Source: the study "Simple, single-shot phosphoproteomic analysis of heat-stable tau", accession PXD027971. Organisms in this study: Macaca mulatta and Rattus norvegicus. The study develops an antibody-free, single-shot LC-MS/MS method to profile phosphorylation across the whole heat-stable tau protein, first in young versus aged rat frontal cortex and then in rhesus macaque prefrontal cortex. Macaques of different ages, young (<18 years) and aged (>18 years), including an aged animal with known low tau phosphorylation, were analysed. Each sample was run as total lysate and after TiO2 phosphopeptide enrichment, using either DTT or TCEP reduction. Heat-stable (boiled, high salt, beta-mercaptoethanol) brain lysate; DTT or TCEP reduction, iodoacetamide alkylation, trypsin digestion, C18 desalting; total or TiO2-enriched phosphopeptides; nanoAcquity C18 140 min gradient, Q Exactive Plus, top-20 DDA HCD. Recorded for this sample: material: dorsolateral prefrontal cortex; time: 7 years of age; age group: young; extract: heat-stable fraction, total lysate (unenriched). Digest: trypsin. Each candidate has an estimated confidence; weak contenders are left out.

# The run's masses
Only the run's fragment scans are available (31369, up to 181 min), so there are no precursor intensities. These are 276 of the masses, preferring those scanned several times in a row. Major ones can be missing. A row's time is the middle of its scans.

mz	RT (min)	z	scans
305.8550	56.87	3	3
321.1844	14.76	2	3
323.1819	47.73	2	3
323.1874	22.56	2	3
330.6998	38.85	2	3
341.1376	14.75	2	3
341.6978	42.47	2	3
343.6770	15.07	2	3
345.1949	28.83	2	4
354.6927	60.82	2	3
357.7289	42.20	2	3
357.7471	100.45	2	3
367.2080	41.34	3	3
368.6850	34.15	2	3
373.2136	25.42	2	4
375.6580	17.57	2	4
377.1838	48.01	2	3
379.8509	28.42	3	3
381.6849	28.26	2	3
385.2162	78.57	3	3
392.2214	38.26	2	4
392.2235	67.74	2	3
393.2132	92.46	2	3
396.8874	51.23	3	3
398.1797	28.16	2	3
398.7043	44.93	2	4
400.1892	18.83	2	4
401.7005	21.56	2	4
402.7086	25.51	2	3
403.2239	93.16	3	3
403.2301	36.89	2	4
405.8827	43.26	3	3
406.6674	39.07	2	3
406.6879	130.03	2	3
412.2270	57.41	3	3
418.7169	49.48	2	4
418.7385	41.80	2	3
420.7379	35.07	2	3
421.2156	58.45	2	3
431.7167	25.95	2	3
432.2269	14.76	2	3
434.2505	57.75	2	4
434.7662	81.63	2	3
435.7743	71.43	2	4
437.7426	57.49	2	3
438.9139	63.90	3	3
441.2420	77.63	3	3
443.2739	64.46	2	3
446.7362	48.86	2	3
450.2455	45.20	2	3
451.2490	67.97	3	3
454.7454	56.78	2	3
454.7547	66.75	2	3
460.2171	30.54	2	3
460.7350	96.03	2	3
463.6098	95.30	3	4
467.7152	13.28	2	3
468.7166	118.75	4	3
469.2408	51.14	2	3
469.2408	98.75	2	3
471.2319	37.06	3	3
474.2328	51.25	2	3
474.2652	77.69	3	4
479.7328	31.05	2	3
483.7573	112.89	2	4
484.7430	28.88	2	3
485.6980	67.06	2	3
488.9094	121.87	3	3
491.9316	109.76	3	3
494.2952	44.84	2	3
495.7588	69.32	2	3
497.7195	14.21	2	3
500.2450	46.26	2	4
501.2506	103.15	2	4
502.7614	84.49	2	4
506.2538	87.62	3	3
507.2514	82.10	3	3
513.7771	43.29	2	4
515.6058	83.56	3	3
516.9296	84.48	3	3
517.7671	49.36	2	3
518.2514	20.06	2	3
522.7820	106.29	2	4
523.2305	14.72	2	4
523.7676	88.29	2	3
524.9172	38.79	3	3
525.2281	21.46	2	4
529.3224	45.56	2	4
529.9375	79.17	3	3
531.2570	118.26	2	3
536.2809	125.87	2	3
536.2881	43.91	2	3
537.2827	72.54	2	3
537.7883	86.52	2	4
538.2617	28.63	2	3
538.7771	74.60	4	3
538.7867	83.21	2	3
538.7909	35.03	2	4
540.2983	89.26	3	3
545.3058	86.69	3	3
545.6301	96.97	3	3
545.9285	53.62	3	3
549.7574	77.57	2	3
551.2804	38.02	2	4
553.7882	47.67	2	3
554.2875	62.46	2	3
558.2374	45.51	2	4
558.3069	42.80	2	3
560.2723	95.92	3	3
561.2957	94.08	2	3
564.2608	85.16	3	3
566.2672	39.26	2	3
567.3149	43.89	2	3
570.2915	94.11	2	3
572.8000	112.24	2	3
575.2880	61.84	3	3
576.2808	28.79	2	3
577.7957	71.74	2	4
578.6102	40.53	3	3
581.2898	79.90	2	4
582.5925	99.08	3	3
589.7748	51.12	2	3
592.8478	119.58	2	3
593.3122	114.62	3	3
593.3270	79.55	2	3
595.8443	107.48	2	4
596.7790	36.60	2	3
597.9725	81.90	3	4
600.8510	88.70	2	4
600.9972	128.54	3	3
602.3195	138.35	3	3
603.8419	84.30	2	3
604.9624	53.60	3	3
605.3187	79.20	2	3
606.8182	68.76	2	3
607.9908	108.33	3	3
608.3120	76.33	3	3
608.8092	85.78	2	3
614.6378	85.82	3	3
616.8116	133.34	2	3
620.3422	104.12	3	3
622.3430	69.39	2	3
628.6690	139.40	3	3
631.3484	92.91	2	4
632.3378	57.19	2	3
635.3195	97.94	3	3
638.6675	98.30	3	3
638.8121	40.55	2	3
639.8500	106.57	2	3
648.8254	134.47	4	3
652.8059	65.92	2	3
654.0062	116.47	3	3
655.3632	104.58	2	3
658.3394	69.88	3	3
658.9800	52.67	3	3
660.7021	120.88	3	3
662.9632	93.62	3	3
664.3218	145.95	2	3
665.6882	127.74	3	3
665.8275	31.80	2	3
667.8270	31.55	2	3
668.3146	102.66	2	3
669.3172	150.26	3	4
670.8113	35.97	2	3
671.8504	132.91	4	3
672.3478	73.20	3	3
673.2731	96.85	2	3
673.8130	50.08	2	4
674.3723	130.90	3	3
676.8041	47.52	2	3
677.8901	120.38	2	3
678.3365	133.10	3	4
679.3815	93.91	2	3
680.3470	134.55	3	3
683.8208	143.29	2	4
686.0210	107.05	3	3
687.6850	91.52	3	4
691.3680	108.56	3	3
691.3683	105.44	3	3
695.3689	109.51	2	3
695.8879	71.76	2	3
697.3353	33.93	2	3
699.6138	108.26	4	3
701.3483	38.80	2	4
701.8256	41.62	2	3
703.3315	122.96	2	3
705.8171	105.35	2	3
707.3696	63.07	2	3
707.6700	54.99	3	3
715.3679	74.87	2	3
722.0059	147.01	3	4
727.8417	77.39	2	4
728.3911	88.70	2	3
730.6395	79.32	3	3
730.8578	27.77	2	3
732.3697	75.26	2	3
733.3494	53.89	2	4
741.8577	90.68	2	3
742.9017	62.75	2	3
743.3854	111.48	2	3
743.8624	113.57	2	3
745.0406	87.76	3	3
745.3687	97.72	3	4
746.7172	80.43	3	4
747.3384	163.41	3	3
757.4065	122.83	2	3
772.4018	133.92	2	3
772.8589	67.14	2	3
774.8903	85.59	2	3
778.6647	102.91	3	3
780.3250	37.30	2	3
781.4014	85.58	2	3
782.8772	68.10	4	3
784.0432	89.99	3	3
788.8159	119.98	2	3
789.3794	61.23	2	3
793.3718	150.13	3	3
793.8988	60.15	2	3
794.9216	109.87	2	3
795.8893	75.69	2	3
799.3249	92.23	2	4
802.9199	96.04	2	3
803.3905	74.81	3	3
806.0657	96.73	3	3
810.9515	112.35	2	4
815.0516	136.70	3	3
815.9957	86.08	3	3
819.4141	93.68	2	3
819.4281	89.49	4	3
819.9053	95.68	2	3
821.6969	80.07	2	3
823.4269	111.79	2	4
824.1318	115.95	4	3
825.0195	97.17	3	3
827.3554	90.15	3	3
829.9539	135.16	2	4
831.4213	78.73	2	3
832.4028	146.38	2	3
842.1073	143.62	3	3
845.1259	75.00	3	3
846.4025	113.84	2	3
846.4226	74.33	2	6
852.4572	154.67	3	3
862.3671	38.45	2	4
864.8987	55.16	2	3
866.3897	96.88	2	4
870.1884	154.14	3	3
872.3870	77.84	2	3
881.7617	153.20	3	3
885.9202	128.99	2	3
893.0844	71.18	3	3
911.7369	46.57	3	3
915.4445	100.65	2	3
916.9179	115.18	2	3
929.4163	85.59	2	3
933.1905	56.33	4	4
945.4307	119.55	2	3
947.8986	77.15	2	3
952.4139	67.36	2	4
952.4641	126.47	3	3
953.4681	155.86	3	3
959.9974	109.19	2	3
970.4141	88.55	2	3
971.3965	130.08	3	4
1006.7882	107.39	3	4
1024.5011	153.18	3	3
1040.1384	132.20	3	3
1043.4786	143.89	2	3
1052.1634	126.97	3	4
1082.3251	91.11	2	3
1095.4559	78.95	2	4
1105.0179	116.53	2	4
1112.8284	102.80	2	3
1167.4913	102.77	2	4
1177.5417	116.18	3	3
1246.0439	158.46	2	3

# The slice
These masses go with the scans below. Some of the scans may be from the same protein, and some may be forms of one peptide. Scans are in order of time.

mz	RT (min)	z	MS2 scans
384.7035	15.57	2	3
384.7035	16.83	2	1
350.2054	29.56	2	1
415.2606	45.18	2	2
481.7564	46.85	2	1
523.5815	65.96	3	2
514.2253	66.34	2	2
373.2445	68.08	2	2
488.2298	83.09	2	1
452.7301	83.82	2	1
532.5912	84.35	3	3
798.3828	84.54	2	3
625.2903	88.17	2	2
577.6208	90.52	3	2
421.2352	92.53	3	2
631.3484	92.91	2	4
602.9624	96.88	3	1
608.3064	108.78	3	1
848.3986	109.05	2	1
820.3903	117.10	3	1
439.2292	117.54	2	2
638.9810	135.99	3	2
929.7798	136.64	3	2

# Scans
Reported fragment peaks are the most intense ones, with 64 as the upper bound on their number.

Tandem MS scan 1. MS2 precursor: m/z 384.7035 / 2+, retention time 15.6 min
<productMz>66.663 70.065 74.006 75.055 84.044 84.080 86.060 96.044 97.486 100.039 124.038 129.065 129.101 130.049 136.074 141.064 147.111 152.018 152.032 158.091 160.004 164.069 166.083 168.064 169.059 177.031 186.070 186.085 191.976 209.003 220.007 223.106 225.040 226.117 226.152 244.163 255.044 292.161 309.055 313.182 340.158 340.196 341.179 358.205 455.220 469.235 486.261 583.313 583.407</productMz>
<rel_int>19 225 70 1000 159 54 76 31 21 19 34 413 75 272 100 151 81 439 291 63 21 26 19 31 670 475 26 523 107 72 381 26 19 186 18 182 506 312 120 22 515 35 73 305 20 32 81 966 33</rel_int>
Leading candidate: GQPQNPK (prob. 0.99)
Matched peaks: P immonium (70.07), Q-NH3 immonium (84.04), K-NH3 immonium (84.08), y1-H2O (129.10), y1 (147.11), a2 (158.09), b2-NH3 (169.06), b2 (186.09), y2-H2O (226.15), y2 (244.16), y5++ (292.16), int. PQN (340.16), y3-H2O (340.20), y3-NH3 (341.18), y3 (358.21), y4-NH3 (469.24), y4 (486.26), y5 (583.31)

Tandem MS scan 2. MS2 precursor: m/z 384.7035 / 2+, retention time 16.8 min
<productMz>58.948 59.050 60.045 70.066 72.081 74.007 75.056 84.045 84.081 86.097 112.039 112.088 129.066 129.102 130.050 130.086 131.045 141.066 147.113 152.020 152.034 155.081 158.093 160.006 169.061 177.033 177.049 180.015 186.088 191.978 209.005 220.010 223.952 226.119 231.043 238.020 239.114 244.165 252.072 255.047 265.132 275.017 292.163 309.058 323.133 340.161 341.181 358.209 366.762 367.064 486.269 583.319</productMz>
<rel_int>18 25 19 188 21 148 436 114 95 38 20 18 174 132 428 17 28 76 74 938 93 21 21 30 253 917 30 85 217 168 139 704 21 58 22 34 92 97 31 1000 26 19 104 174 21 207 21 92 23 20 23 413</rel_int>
The same precursor as scan 1. The peaks in common include scan 1's b2, y1, y2, y3, y4, y5 and y5++.
Leading candidate: GQPQNPK (prob. 0.99)
Matched peaks: P immonium (70.07), Q-NH3 immonium (84.05), K-NH3 immonium (84.08), y1-H2O (129.10), y1-NH3 (130.09), y1 (147.11), a2 (158.09), b2-NH3 (169.06), b2 (186.09), y2 (244.17), b3-H2O (265.13), y5++ (292.16), y3-NH3 (341.18), y3 (358.21), y4 (486.27), y5 (583.32)

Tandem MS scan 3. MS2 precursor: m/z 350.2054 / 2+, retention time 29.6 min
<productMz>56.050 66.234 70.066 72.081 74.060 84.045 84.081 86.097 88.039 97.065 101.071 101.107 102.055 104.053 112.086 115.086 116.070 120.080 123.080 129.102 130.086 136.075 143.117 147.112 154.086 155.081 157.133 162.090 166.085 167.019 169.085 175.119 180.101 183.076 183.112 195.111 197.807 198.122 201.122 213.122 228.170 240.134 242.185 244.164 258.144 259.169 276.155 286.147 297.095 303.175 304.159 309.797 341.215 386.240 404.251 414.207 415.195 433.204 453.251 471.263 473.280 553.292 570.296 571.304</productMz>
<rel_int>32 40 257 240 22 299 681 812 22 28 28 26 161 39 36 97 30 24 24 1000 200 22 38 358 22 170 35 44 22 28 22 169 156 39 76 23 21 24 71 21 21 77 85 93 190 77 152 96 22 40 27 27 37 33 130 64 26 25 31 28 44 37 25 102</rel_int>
Leading candidate: unassigned

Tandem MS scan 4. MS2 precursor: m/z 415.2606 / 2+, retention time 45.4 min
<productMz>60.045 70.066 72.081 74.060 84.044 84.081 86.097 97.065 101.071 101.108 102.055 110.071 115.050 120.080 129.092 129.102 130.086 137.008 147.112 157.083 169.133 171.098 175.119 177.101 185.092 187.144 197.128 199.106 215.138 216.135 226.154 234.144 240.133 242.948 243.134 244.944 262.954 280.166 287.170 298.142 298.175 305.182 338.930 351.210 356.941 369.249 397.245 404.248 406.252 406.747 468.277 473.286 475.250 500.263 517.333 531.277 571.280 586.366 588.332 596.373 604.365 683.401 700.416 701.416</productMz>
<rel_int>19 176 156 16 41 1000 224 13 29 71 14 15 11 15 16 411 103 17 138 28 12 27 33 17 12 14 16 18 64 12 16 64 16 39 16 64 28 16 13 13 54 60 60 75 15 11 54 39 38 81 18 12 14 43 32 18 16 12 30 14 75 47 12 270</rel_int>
Leading candidate: KPSLVASK (prob. 0.99)
Matched peaks: S immonium (60.05), P immonium (70.07), V immonium (72.08), K-NH3 immonium (84.08), L/I immonium (86.10), a1 (101.11), y1-H2O (129.10), y1-NH3 (130.09), y1 (147.11), int. PS (185.09), y2-H2O (216.14), b2 (226.15), y2 (234.14), int. PSL-H2O (280.17), y3-H2O (287.17), int. PSL (298.18), y3 (305.18), y7++ (351.21), int. PSLV (397.25), y4 (404.25), p-H2O++ (406.25), p-NH3++ (406.75), int. PSLVA (468.28), y5 (517.33), b6 (596.37), y6 (604.37), b7 (683.40), y7 (701.42)

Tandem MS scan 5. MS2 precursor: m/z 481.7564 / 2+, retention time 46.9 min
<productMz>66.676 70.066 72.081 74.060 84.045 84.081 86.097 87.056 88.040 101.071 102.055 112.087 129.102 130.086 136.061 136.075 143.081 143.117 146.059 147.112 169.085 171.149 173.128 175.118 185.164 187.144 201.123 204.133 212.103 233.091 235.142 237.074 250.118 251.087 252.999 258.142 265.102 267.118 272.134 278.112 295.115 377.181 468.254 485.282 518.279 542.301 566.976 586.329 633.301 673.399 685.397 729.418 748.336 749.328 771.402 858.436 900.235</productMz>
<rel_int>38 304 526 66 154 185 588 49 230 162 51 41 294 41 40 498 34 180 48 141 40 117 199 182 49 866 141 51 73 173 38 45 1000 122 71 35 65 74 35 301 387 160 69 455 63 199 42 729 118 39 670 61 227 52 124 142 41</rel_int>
Leading candidate: NYVTPVNR (prob. 0.98)
Matched peaks: P immonium (70.07), V immonium (72.08), T immonium (74.06), a1 (87.06), R-NH3 immonium (112.09), Y immonium (136.08), int. VT-CO (173.13), y1 (175.12), int. VT (201.12), a2 (250.12), y2-NH3 (272.13), b2 (278.11), b3 (377.18), y4-NH3 (468.25), y4 (485.28), y5 (586.33), y6 (685.40)

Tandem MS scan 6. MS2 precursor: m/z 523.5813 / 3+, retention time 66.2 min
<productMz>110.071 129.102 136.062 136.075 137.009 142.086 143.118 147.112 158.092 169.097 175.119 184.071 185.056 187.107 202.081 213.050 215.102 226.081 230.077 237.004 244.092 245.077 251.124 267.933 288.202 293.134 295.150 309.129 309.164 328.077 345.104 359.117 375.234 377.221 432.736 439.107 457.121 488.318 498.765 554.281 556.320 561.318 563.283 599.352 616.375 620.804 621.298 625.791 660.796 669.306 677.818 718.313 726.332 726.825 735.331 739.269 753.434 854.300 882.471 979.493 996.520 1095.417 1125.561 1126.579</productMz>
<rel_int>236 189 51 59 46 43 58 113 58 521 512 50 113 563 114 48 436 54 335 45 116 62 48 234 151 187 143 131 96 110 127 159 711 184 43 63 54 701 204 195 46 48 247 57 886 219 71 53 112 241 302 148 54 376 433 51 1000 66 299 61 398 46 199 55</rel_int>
Leading candidate: VDNDENEHQLSLR (prob. 0.99)
Matched peaks: H immonium (110.07), y1-NH3 (158.09), y1 (175.12), a2 (187.11), int. DN-CO (202.08), b2 (215.10), int. EN-H2O (226.08), int. DN (230.08), int. EN (244.09), int. DE (245.08), y2 (288.20), int. DND (345.10), int. NDE (359.12), y3 (375.23), y6++ (377.22), y7-H2O++ (432.74), y4 (488.32), y8++ (498.77), y9-H2O++ (554.28), y9++ (563.28), y5-NH3 (599.35), y5 (616.38), y11-NH3++ (669.31), y11++ (677.82), y12-H2O++ (726.33), y12-NH3++ (726.83), y12++ (735.33), y6 (753.43), y7 (882.47), y8-NH3 (979.49), y8 (996.52), y9 (1125.56)

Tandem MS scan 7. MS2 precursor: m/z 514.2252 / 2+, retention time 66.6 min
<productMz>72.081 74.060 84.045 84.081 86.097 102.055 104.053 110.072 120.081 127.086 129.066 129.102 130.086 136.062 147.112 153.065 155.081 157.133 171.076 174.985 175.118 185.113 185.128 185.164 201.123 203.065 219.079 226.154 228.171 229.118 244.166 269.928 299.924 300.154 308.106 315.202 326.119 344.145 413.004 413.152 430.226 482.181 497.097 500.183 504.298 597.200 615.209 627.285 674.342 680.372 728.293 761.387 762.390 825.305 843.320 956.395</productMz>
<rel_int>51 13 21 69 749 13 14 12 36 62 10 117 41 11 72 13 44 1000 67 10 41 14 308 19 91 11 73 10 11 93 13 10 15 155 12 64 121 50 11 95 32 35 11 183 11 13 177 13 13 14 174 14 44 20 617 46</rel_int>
Leading candidate: not identified

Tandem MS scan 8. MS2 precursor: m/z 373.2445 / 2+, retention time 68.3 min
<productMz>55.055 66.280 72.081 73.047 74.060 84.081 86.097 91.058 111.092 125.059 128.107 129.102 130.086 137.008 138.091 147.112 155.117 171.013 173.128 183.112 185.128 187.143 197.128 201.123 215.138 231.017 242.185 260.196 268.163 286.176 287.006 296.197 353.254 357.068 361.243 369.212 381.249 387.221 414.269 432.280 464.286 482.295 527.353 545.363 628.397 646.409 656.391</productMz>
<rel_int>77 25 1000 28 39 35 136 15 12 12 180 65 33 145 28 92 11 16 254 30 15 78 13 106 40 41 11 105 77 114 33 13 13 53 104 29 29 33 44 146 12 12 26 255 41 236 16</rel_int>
Leading candidate: VTLATLK (prob. 0.95)
Matched peaks: V immonium (72.08), T immonium (74.06), K-NH3 immonium (84.08), L/I immonium (86.10), y1-H2O (129.10), y1-NH3 (130.09), y1 (147.11), a2 (173.13), b2-H2O (183.11), int. LA (185.13), int. TL-CO (187.14), int. TL-H2O (197.13), b2 (201.12), int. TL (215.14), y2-H2O (242.19), y2 (260.20), int. TLA-H2O (268.16), int. TLA (286.18), b3-H2O (296.20), y3 (361.24), int. TLAT (387.22), y4-H2O (414.27), y4 (432.28), y5-H2O (527.35), y5 (545.36), y6-H2O (628.40), y6 (646.41)

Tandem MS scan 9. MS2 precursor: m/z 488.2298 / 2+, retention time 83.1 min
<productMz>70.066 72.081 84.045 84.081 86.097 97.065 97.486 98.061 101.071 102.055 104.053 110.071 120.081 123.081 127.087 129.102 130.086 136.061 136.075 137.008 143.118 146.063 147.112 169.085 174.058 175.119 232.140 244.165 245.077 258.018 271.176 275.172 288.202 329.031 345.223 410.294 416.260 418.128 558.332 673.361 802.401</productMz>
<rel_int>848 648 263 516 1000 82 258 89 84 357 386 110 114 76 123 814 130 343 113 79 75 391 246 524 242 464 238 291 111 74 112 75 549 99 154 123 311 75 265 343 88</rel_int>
Leading candidate: (+42.01)-MEDAAALGR (prob. 0.99)
Matched peaks: E-H2O immonium (84.05), L/I immonium (86.10), E immonium (102.06), M immonium (104.05), a1 (146.06), b1 (174.06), y1 (175.12), y2 (232.14), y3 (345.22), y4 (416.26), b3 (418.13), y6 (558.33), y7 (673.36), y8 (802.40)

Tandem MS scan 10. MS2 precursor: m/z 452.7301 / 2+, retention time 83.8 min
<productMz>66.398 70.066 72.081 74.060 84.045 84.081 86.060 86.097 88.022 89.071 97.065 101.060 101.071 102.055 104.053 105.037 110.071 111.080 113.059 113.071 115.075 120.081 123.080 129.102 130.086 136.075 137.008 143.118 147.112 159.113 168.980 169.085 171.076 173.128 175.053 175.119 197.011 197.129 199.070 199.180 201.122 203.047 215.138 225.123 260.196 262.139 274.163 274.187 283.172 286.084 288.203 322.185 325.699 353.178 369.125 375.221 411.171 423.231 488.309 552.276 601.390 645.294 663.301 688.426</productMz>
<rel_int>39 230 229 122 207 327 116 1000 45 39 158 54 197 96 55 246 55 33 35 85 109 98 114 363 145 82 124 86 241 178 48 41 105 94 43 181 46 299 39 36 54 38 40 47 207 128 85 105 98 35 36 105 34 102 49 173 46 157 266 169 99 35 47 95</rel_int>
Leading candidate: (-17.03)-QLQETFR (prob. 0.98)
Matched peaks: T immonium (74.06), a1 (84.05), L/I immonium (86.10), Q immonium (101.07), E immonium (102.06), F immonium (120.08), y1 (175.12), a2 (197.13), b2 (225.12), y2 (322.19), b3 (353.18), y3 (423.23), y4 (552.28), y5-NH3 (663.30)

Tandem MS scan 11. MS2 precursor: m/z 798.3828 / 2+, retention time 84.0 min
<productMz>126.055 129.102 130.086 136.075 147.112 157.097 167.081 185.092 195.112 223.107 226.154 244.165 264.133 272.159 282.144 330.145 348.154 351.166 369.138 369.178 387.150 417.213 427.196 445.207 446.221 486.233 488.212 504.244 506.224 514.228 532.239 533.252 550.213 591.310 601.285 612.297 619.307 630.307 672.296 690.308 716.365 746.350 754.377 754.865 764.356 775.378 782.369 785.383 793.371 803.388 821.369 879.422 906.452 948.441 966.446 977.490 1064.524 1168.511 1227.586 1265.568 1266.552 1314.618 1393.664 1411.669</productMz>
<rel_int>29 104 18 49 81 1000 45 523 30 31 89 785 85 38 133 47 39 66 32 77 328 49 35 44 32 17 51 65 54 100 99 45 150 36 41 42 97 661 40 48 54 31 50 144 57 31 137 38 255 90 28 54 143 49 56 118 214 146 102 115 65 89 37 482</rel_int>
Leading candidate: SPPSYSALYPSSDPK (prob. 0.99)
Matched peaks: y1-H2O (129.10), y1-NH3 (130.09), Y immonium (136.08), y1 (147.11), a2 (157.10), b2-H2O (167.08), b2 (185.09), int. PP (195.11), y2-H2O (226.15), y2 (244.17), b3-H2O (264.13), int. SAL (272.16), b3 (282.14), int. PSY-H2O (330.15), int. PSY (348.15), b4-H2O (351.17), b4 (369.18), int. PSSD (387.15), int. PPSY (445.21), y4 (446.22), a5 (504.24), int. PSYSA (506.22), b5-H2O (514.23), b5 (532.24), y5 (533.25), y6-H2O (612.30), int. PSYSAL (619.31), y6 (630.31), b7-H2O (672.30), b7 (690.31), y14-NH3++ (746.35), y14++ (754.87), b8-H2O (785.38), y7 (793.37), b8 (803.39), y8 (906.45), b9-H2O (948.44), b9 (966.45), y9 (977.49), y10 (1064.52), y11 (1227.59), y12 (1314.62), y13-H2O (1393.66), y13 (1411.67)

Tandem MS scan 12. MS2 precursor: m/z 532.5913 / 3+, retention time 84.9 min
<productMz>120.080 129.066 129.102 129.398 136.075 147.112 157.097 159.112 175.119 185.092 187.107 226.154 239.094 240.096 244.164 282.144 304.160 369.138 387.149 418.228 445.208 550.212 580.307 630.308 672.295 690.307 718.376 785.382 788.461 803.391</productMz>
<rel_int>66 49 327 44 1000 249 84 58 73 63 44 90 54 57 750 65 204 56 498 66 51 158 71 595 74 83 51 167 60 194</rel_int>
The same neutral mass as scan 11, in a different charge state. Recurring here: that scan's b2, b3, b7, b8, y1, y2 and y6.
Leading candidate: SPPSYSALYPSSDPK (prob. 0.99)
Matched peaks: y1-H2O (129.10), Y immonium (136.08), y1 (147.11), a2 (157.10), b2 (185.09), y2-H2O (226.15), y2 (244.16), b3 (282.14), int. PSSD (387.15), int. PPSY (445.21), y6 (630.31), b7-H2O (672.30), b7 (690.31), b8-H2O (785.38), b8 (803.39)

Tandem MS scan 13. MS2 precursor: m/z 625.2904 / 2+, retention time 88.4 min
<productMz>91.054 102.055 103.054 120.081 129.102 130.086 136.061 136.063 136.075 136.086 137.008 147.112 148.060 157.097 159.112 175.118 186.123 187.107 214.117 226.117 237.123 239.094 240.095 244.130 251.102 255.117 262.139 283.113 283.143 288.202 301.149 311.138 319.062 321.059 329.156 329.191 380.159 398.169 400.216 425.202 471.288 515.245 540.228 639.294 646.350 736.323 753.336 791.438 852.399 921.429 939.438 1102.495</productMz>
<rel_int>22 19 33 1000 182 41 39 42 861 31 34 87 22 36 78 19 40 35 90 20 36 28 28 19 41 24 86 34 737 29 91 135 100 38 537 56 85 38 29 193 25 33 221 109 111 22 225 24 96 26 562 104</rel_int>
Leading candidate: FYSVNVDYDK (prob. 0.99)
Matched peaks: F immonium (120.08), y1-H2O (129.10), y1-NH3 (130.09), Y immonium (136.08), y1 (147.11), int. SV-CO (159.11), int. VN-CO (186.12), int. SV (187.11), int. VN (214.12), y2-H2O (244.13), int. YS (251.10), y2 (262.14), a2 (283.14), int. SVN (301.15), b2 (311.14), b3-H2O (380.16), b3 (398.17), int. SVNV (400.22), y3 (425.20), y4 (540.23), y5 (639.29), y6 (753.34), y7 (852.40), y8-H2O (921.43), y8 (939.44), y9 (1102.50)

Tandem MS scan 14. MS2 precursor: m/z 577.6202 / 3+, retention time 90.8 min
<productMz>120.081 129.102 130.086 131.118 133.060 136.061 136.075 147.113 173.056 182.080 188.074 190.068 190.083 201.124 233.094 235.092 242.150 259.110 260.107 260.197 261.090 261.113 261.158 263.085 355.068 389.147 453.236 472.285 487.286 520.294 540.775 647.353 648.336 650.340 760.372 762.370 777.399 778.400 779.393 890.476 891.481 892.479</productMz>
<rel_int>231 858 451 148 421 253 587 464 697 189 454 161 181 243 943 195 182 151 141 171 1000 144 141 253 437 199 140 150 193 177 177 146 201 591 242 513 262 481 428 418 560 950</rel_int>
Leading candidate: no reliable match

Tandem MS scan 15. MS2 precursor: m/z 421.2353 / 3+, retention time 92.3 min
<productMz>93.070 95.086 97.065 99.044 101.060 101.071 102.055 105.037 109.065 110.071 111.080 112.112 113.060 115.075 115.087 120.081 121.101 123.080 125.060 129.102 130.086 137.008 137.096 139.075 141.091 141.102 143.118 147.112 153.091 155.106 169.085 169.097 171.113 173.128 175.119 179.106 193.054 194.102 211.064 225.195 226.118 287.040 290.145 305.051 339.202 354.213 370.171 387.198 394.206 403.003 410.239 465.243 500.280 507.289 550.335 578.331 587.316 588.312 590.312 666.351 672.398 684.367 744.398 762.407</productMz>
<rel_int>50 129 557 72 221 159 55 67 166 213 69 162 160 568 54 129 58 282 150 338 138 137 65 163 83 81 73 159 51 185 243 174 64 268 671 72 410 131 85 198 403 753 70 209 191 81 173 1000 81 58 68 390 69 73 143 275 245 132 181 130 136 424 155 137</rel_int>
Leading candidate: APAPQLPSIPDR (prob. 0.99)
Matched peaks: Q immonium (101.07), a2 (141.10), b2 (169.10), y1 (175.12), y3++ (194.10), y2 (290.15), int. PQL (339.20), y3-NH3 (370.17), y3 (387.20), int. PAPQ (394.21), int. APQL (410.24), b5 (465.24), y4 (500.28), int. PAPQL (507.29), a6 (550.34), b6 (578.33), y5 (587.32), y6-H2O (666.35), y6 (684.37), b8-H2O (744.40), b8 (762.41)

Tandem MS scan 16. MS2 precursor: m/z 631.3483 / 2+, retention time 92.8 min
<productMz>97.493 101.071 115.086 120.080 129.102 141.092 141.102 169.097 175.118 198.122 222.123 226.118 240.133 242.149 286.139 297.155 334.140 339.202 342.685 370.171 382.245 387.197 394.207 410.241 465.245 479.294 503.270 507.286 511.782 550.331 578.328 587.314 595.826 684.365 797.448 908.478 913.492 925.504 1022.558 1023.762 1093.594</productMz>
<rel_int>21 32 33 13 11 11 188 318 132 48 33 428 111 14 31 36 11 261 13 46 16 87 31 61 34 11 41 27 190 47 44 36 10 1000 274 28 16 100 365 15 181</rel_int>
Same neutral mass as scan 15, in a different charge state. The peaks in common include that scan's b2, b5, b6, y1, y3, y5 and y6.
Leading candidate: APAPQLPSIPDR (prob. 0.99)
Matched peaks: Q immonium (101.07), a2 (141.10), b2 (169.10), y1 (175.12), int. PQ-CO (198.12), b3-H2O (222.12), int. PQ (226.12), b3 (240.13), int. QL (242.15), int. APQ (297.16), int. PQL (339.20), y6++ (342.69), y3-NH3 (370.17), y3 (387.20), int. PAPQ (394.21), int. APQL (410.24), b5 (465.25), y9-NH3++ (503.27), y9++ (511.78), a6 (550.33), b6 (578.33), y5 (587.31), y11++ (595.83), y6 (684.37), y7 (797.45), y8-NH3 (908.48), y8 (925.50), y9 (1022.56), y10 (1093.59)

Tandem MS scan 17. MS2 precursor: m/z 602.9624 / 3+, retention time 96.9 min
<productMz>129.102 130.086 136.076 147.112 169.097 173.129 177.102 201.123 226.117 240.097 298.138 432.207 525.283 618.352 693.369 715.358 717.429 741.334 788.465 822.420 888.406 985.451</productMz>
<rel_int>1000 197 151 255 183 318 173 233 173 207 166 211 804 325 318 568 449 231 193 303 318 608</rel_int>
Leading candidate: KPAPMPAEPFDNTTYK (prob. 0.90)
Matched peaks: y1-H2O (129.10), y1-NH3 (130.09), Y immonium (136.08), y1 (147.11), int. PA (169.10), int. PAE (298.14), b5 (525.28), b7 (693.37), y6 (741.33), b8 (822.42), y7 (888.41), y8 (985.45)

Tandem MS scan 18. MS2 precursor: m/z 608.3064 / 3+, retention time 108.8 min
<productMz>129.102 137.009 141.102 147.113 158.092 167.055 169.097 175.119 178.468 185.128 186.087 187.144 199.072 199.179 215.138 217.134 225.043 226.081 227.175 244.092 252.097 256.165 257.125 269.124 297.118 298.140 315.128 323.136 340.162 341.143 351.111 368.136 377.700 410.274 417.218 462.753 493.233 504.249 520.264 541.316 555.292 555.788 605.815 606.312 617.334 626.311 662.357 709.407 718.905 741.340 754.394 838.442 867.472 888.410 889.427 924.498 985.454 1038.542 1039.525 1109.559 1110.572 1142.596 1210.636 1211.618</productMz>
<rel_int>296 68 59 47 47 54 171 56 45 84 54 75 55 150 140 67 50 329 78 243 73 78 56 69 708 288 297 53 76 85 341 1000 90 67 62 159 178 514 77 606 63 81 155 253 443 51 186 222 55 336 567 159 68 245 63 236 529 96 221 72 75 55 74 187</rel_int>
Leading candidate: KLAPMPAEPFDNTTYK (prob. 0.99)
Matched peaks: y1-H2O (129.10), y1 (147.11), int. PAE (298.14), b4 (410.27), y8++ (493.23), b5 (541.32), y5 (626.31), b7 (709.41), y6 (741.34), b8 (838.44), y7 (888.41), y8 (985.45)
Likely interfering peptide: ENAALLTANGLHLSQNR [z=3] - y1 (175.12), b2 (244.09), b3 (315.13), y3 (417.22), y4 (504.25), y5 (617.33), y6 (754.39), y7 (867.47), y8 (924.50), y9 (1038.54)

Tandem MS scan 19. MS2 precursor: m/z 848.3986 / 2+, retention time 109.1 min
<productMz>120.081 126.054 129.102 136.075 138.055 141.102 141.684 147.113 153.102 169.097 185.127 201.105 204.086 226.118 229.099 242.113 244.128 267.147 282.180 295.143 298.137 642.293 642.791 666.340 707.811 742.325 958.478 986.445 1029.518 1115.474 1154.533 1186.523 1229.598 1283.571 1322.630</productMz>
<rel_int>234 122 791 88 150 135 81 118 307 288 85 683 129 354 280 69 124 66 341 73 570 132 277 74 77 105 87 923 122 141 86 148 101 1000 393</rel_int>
Leading candidate: LAPMPAEPFDN(+0.98)TTYK (prob. 0.90)
Matched peaks: F immonium (120.08), y1-H2O (129.10), Y immonium (136.08), y1 (147.11), b2 (185.13), b3 (282.18), int. PAE (298.14), y11++ (642.29), y12++ (707.81), y6 (742.33), y8 (986.45), y9 (1115.47), y10 (1186.52), y11 (1283.57)

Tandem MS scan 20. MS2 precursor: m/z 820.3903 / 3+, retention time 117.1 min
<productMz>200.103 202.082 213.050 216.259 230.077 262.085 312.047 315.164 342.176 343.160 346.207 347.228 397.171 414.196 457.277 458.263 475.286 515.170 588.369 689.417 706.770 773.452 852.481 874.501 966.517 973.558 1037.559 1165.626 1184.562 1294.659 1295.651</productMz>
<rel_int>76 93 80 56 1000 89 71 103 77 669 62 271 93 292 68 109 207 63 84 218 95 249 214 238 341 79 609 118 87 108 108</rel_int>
Leading candidate: DNLAQQSFNM(+15.99)EQANYTIQSLK (prob. 0.99)
Matched peaks: int. AQ (200.10), a2 (202.08), b2-NH3 (213.05), b2 (230.08), int. NM(+15.99) (262.09), a3 (315.16), b3 (343.16), y3 (347.23), b4-NH3 (397.17), b4 (414.20), y4-H2O (457.28), y4-NH3 (458.26), y4 (475.29), y5 (588.37), y6 (689.42), y7 (852.48), y8 (966.52), y9 (1037.56), y10 (1165.63), y11 (1294.66), y11 M+1 (1295.65)

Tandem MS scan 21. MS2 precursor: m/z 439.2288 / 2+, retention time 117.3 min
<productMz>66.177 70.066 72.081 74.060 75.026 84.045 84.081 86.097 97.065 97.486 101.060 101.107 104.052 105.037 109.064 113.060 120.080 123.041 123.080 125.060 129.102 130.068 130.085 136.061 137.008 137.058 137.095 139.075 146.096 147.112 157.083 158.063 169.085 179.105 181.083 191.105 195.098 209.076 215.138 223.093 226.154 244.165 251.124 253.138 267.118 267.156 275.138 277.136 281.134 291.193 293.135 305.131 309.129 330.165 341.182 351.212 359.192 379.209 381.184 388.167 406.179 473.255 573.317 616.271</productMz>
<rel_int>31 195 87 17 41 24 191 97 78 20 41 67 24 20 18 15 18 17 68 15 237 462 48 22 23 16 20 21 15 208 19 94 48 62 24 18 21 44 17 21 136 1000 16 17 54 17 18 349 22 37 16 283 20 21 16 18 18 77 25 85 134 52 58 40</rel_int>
Leading candidate: none found

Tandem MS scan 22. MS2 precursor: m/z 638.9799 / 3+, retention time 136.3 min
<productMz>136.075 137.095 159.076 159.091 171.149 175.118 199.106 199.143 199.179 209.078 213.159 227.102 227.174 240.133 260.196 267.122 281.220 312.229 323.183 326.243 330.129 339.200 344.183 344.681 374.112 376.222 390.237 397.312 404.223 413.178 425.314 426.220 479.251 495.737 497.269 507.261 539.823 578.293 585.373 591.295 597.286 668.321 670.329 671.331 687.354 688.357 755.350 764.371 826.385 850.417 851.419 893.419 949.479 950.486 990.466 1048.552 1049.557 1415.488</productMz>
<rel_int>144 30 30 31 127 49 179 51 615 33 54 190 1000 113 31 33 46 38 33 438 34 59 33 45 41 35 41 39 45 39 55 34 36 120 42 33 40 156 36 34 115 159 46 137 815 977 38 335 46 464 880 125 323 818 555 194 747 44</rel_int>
Leading candidate: ASPAAVEEAVPEWASC(+57.02)LK (prob. 0.90)
Matched peaks: b2 (159.08), W immonium (159.09), y2 (260.20), y8++ (495.74), b6 (497.27), y4 (507.26), y5 (578.29), b8 (755.35), y6 (764.37), b9 (826.39), y7 (893.42), y8 (990.47)
Likely interfering peptide: LLVVYPWTQR [z=2] - y1 (175.12), b2 (227.17), b3 (326.24), y3 (404.22), y5 (687.35), y6 (850.42), y7 (949.48), y8 (1048.55)

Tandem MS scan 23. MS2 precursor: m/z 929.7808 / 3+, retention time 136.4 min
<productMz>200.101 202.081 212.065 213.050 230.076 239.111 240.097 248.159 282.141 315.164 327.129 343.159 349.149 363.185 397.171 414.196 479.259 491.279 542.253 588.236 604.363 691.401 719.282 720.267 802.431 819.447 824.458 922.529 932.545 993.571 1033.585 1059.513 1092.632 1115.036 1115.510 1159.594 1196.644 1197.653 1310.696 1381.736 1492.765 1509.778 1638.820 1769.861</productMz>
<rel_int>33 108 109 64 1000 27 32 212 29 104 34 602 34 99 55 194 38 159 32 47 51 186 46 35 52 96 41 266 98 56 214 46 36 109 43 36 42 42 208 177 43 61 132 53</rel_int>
Compared with scan 20, this peptide measures about 328.17 Da heavier. The peaks in common include scan 20's b2, b3 and b4.
Leading candidate: DNLAQQSFNMEQANYTIQSLKDTK (prob. 0.99)
Matched peaks: int. AQ (200.10), a2 (202.08), b2-H2O (212.07), b2-NH3 (213.05), b2 (230.08), y2 (248.16), a3 (315.16), b3 (343.16), int. SFN (349.15), y3 (363.19), b4-NH3 (397.17), b4 (414.20), y4 (491.28), b5 (542.25), y5 (604.36), y6 (691.40), y7-NH3 (802.43), y7 (819.45), y8 (932.55), y9 (1033.59), y18++ (1059.51), y10 (1196.64), y10 M+1 (1197.65), y11 (1310.70), y12 (1381.74), y13-NH3 (1492.77), y13 (1509.78), y14 (1638.82), y15 (1769.86)

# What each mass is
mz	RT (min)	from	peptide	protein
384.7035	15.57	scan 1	GQPQNPK	NDUFV3
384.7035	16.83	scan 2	GQPQNPK	NDUFV3
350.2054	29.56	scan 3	unassigned	-
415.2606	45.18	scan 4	KPSLVASK	Arpp19
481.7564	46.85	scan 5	NYVTPVNR	Grb2
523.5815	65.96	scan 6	VDNDENEHQLSLR	NPM1
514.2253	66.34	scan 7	unassigned	-
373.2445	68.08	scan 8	VTLATLK	NPM1
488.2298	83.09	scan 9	(+42.01)-MEDAAALGR	DUF2452 domain-containing protein (G7MGD1)
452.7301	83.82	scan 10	(-17.03)-QLQETFR	NDUFV3
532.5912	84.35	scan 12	SPPSYSALYPSSDPK	NDST1
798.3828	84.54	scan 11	SPPSYSALYPSSDPK	NDST1
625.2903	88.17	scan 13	FYSVNVDYDK	NDUFA4
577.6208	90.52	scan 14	unassigned	-
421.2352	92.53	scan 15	APAPQLPSIPDR	NDST1
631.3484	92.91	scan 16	APAPQLPSIPDR	NDST1
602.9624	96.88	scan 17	KPAPMPAEPFDNTTYK	a variant or close relative of NDUFV3
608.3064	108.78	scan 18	KLAPMPAEPFDNTTYK	a variant or close relative of NDUFV3
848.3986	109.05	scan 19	LAPMPAEPFDN(+0.98)TTYK	NDUFV3
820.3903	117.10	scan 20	DNLAQQSFNM(+15.99)EQANYTIQSLK	Chmp5
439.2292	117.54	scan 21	unassigned	-
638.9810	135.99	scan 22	ASPAAVEEAVPEWASC(+57.02)LK	NDST1
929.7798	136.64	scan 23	DNLAQQSFNMEQANYTIQSLKDTK	Chmp5

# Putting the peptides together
- Scans 1, 2, 10, 17, 18 and 19: 5 peptides of NADH dehydrogenase [ubiquinone] flavoprotein 3, mitochondrial isoform a (NDUFV3, H9FUU3) or of its close relatives.
- Scans 6 and 8: 2 peptides of Nucleophosmin (NPM1, F7AWJ2). These scans cover residues 33-45 and 74-80 of its 294 residues.
- Scans 11, 12, 15, 16 and 22: 3 peptides of N-deacetylase and N-sulfotransferase 1 (NDST1, F6PL92). These scans cover residues 513-524, 580-594 and 684-701 of its 1141 residues.
- Scans 20 and 23: 2 peptides of Charged multivesicular body protein 5 (Chmp5, Q4QQV8, Rattus norvegicus). These scans cover residues 80-103 of its 219 residues.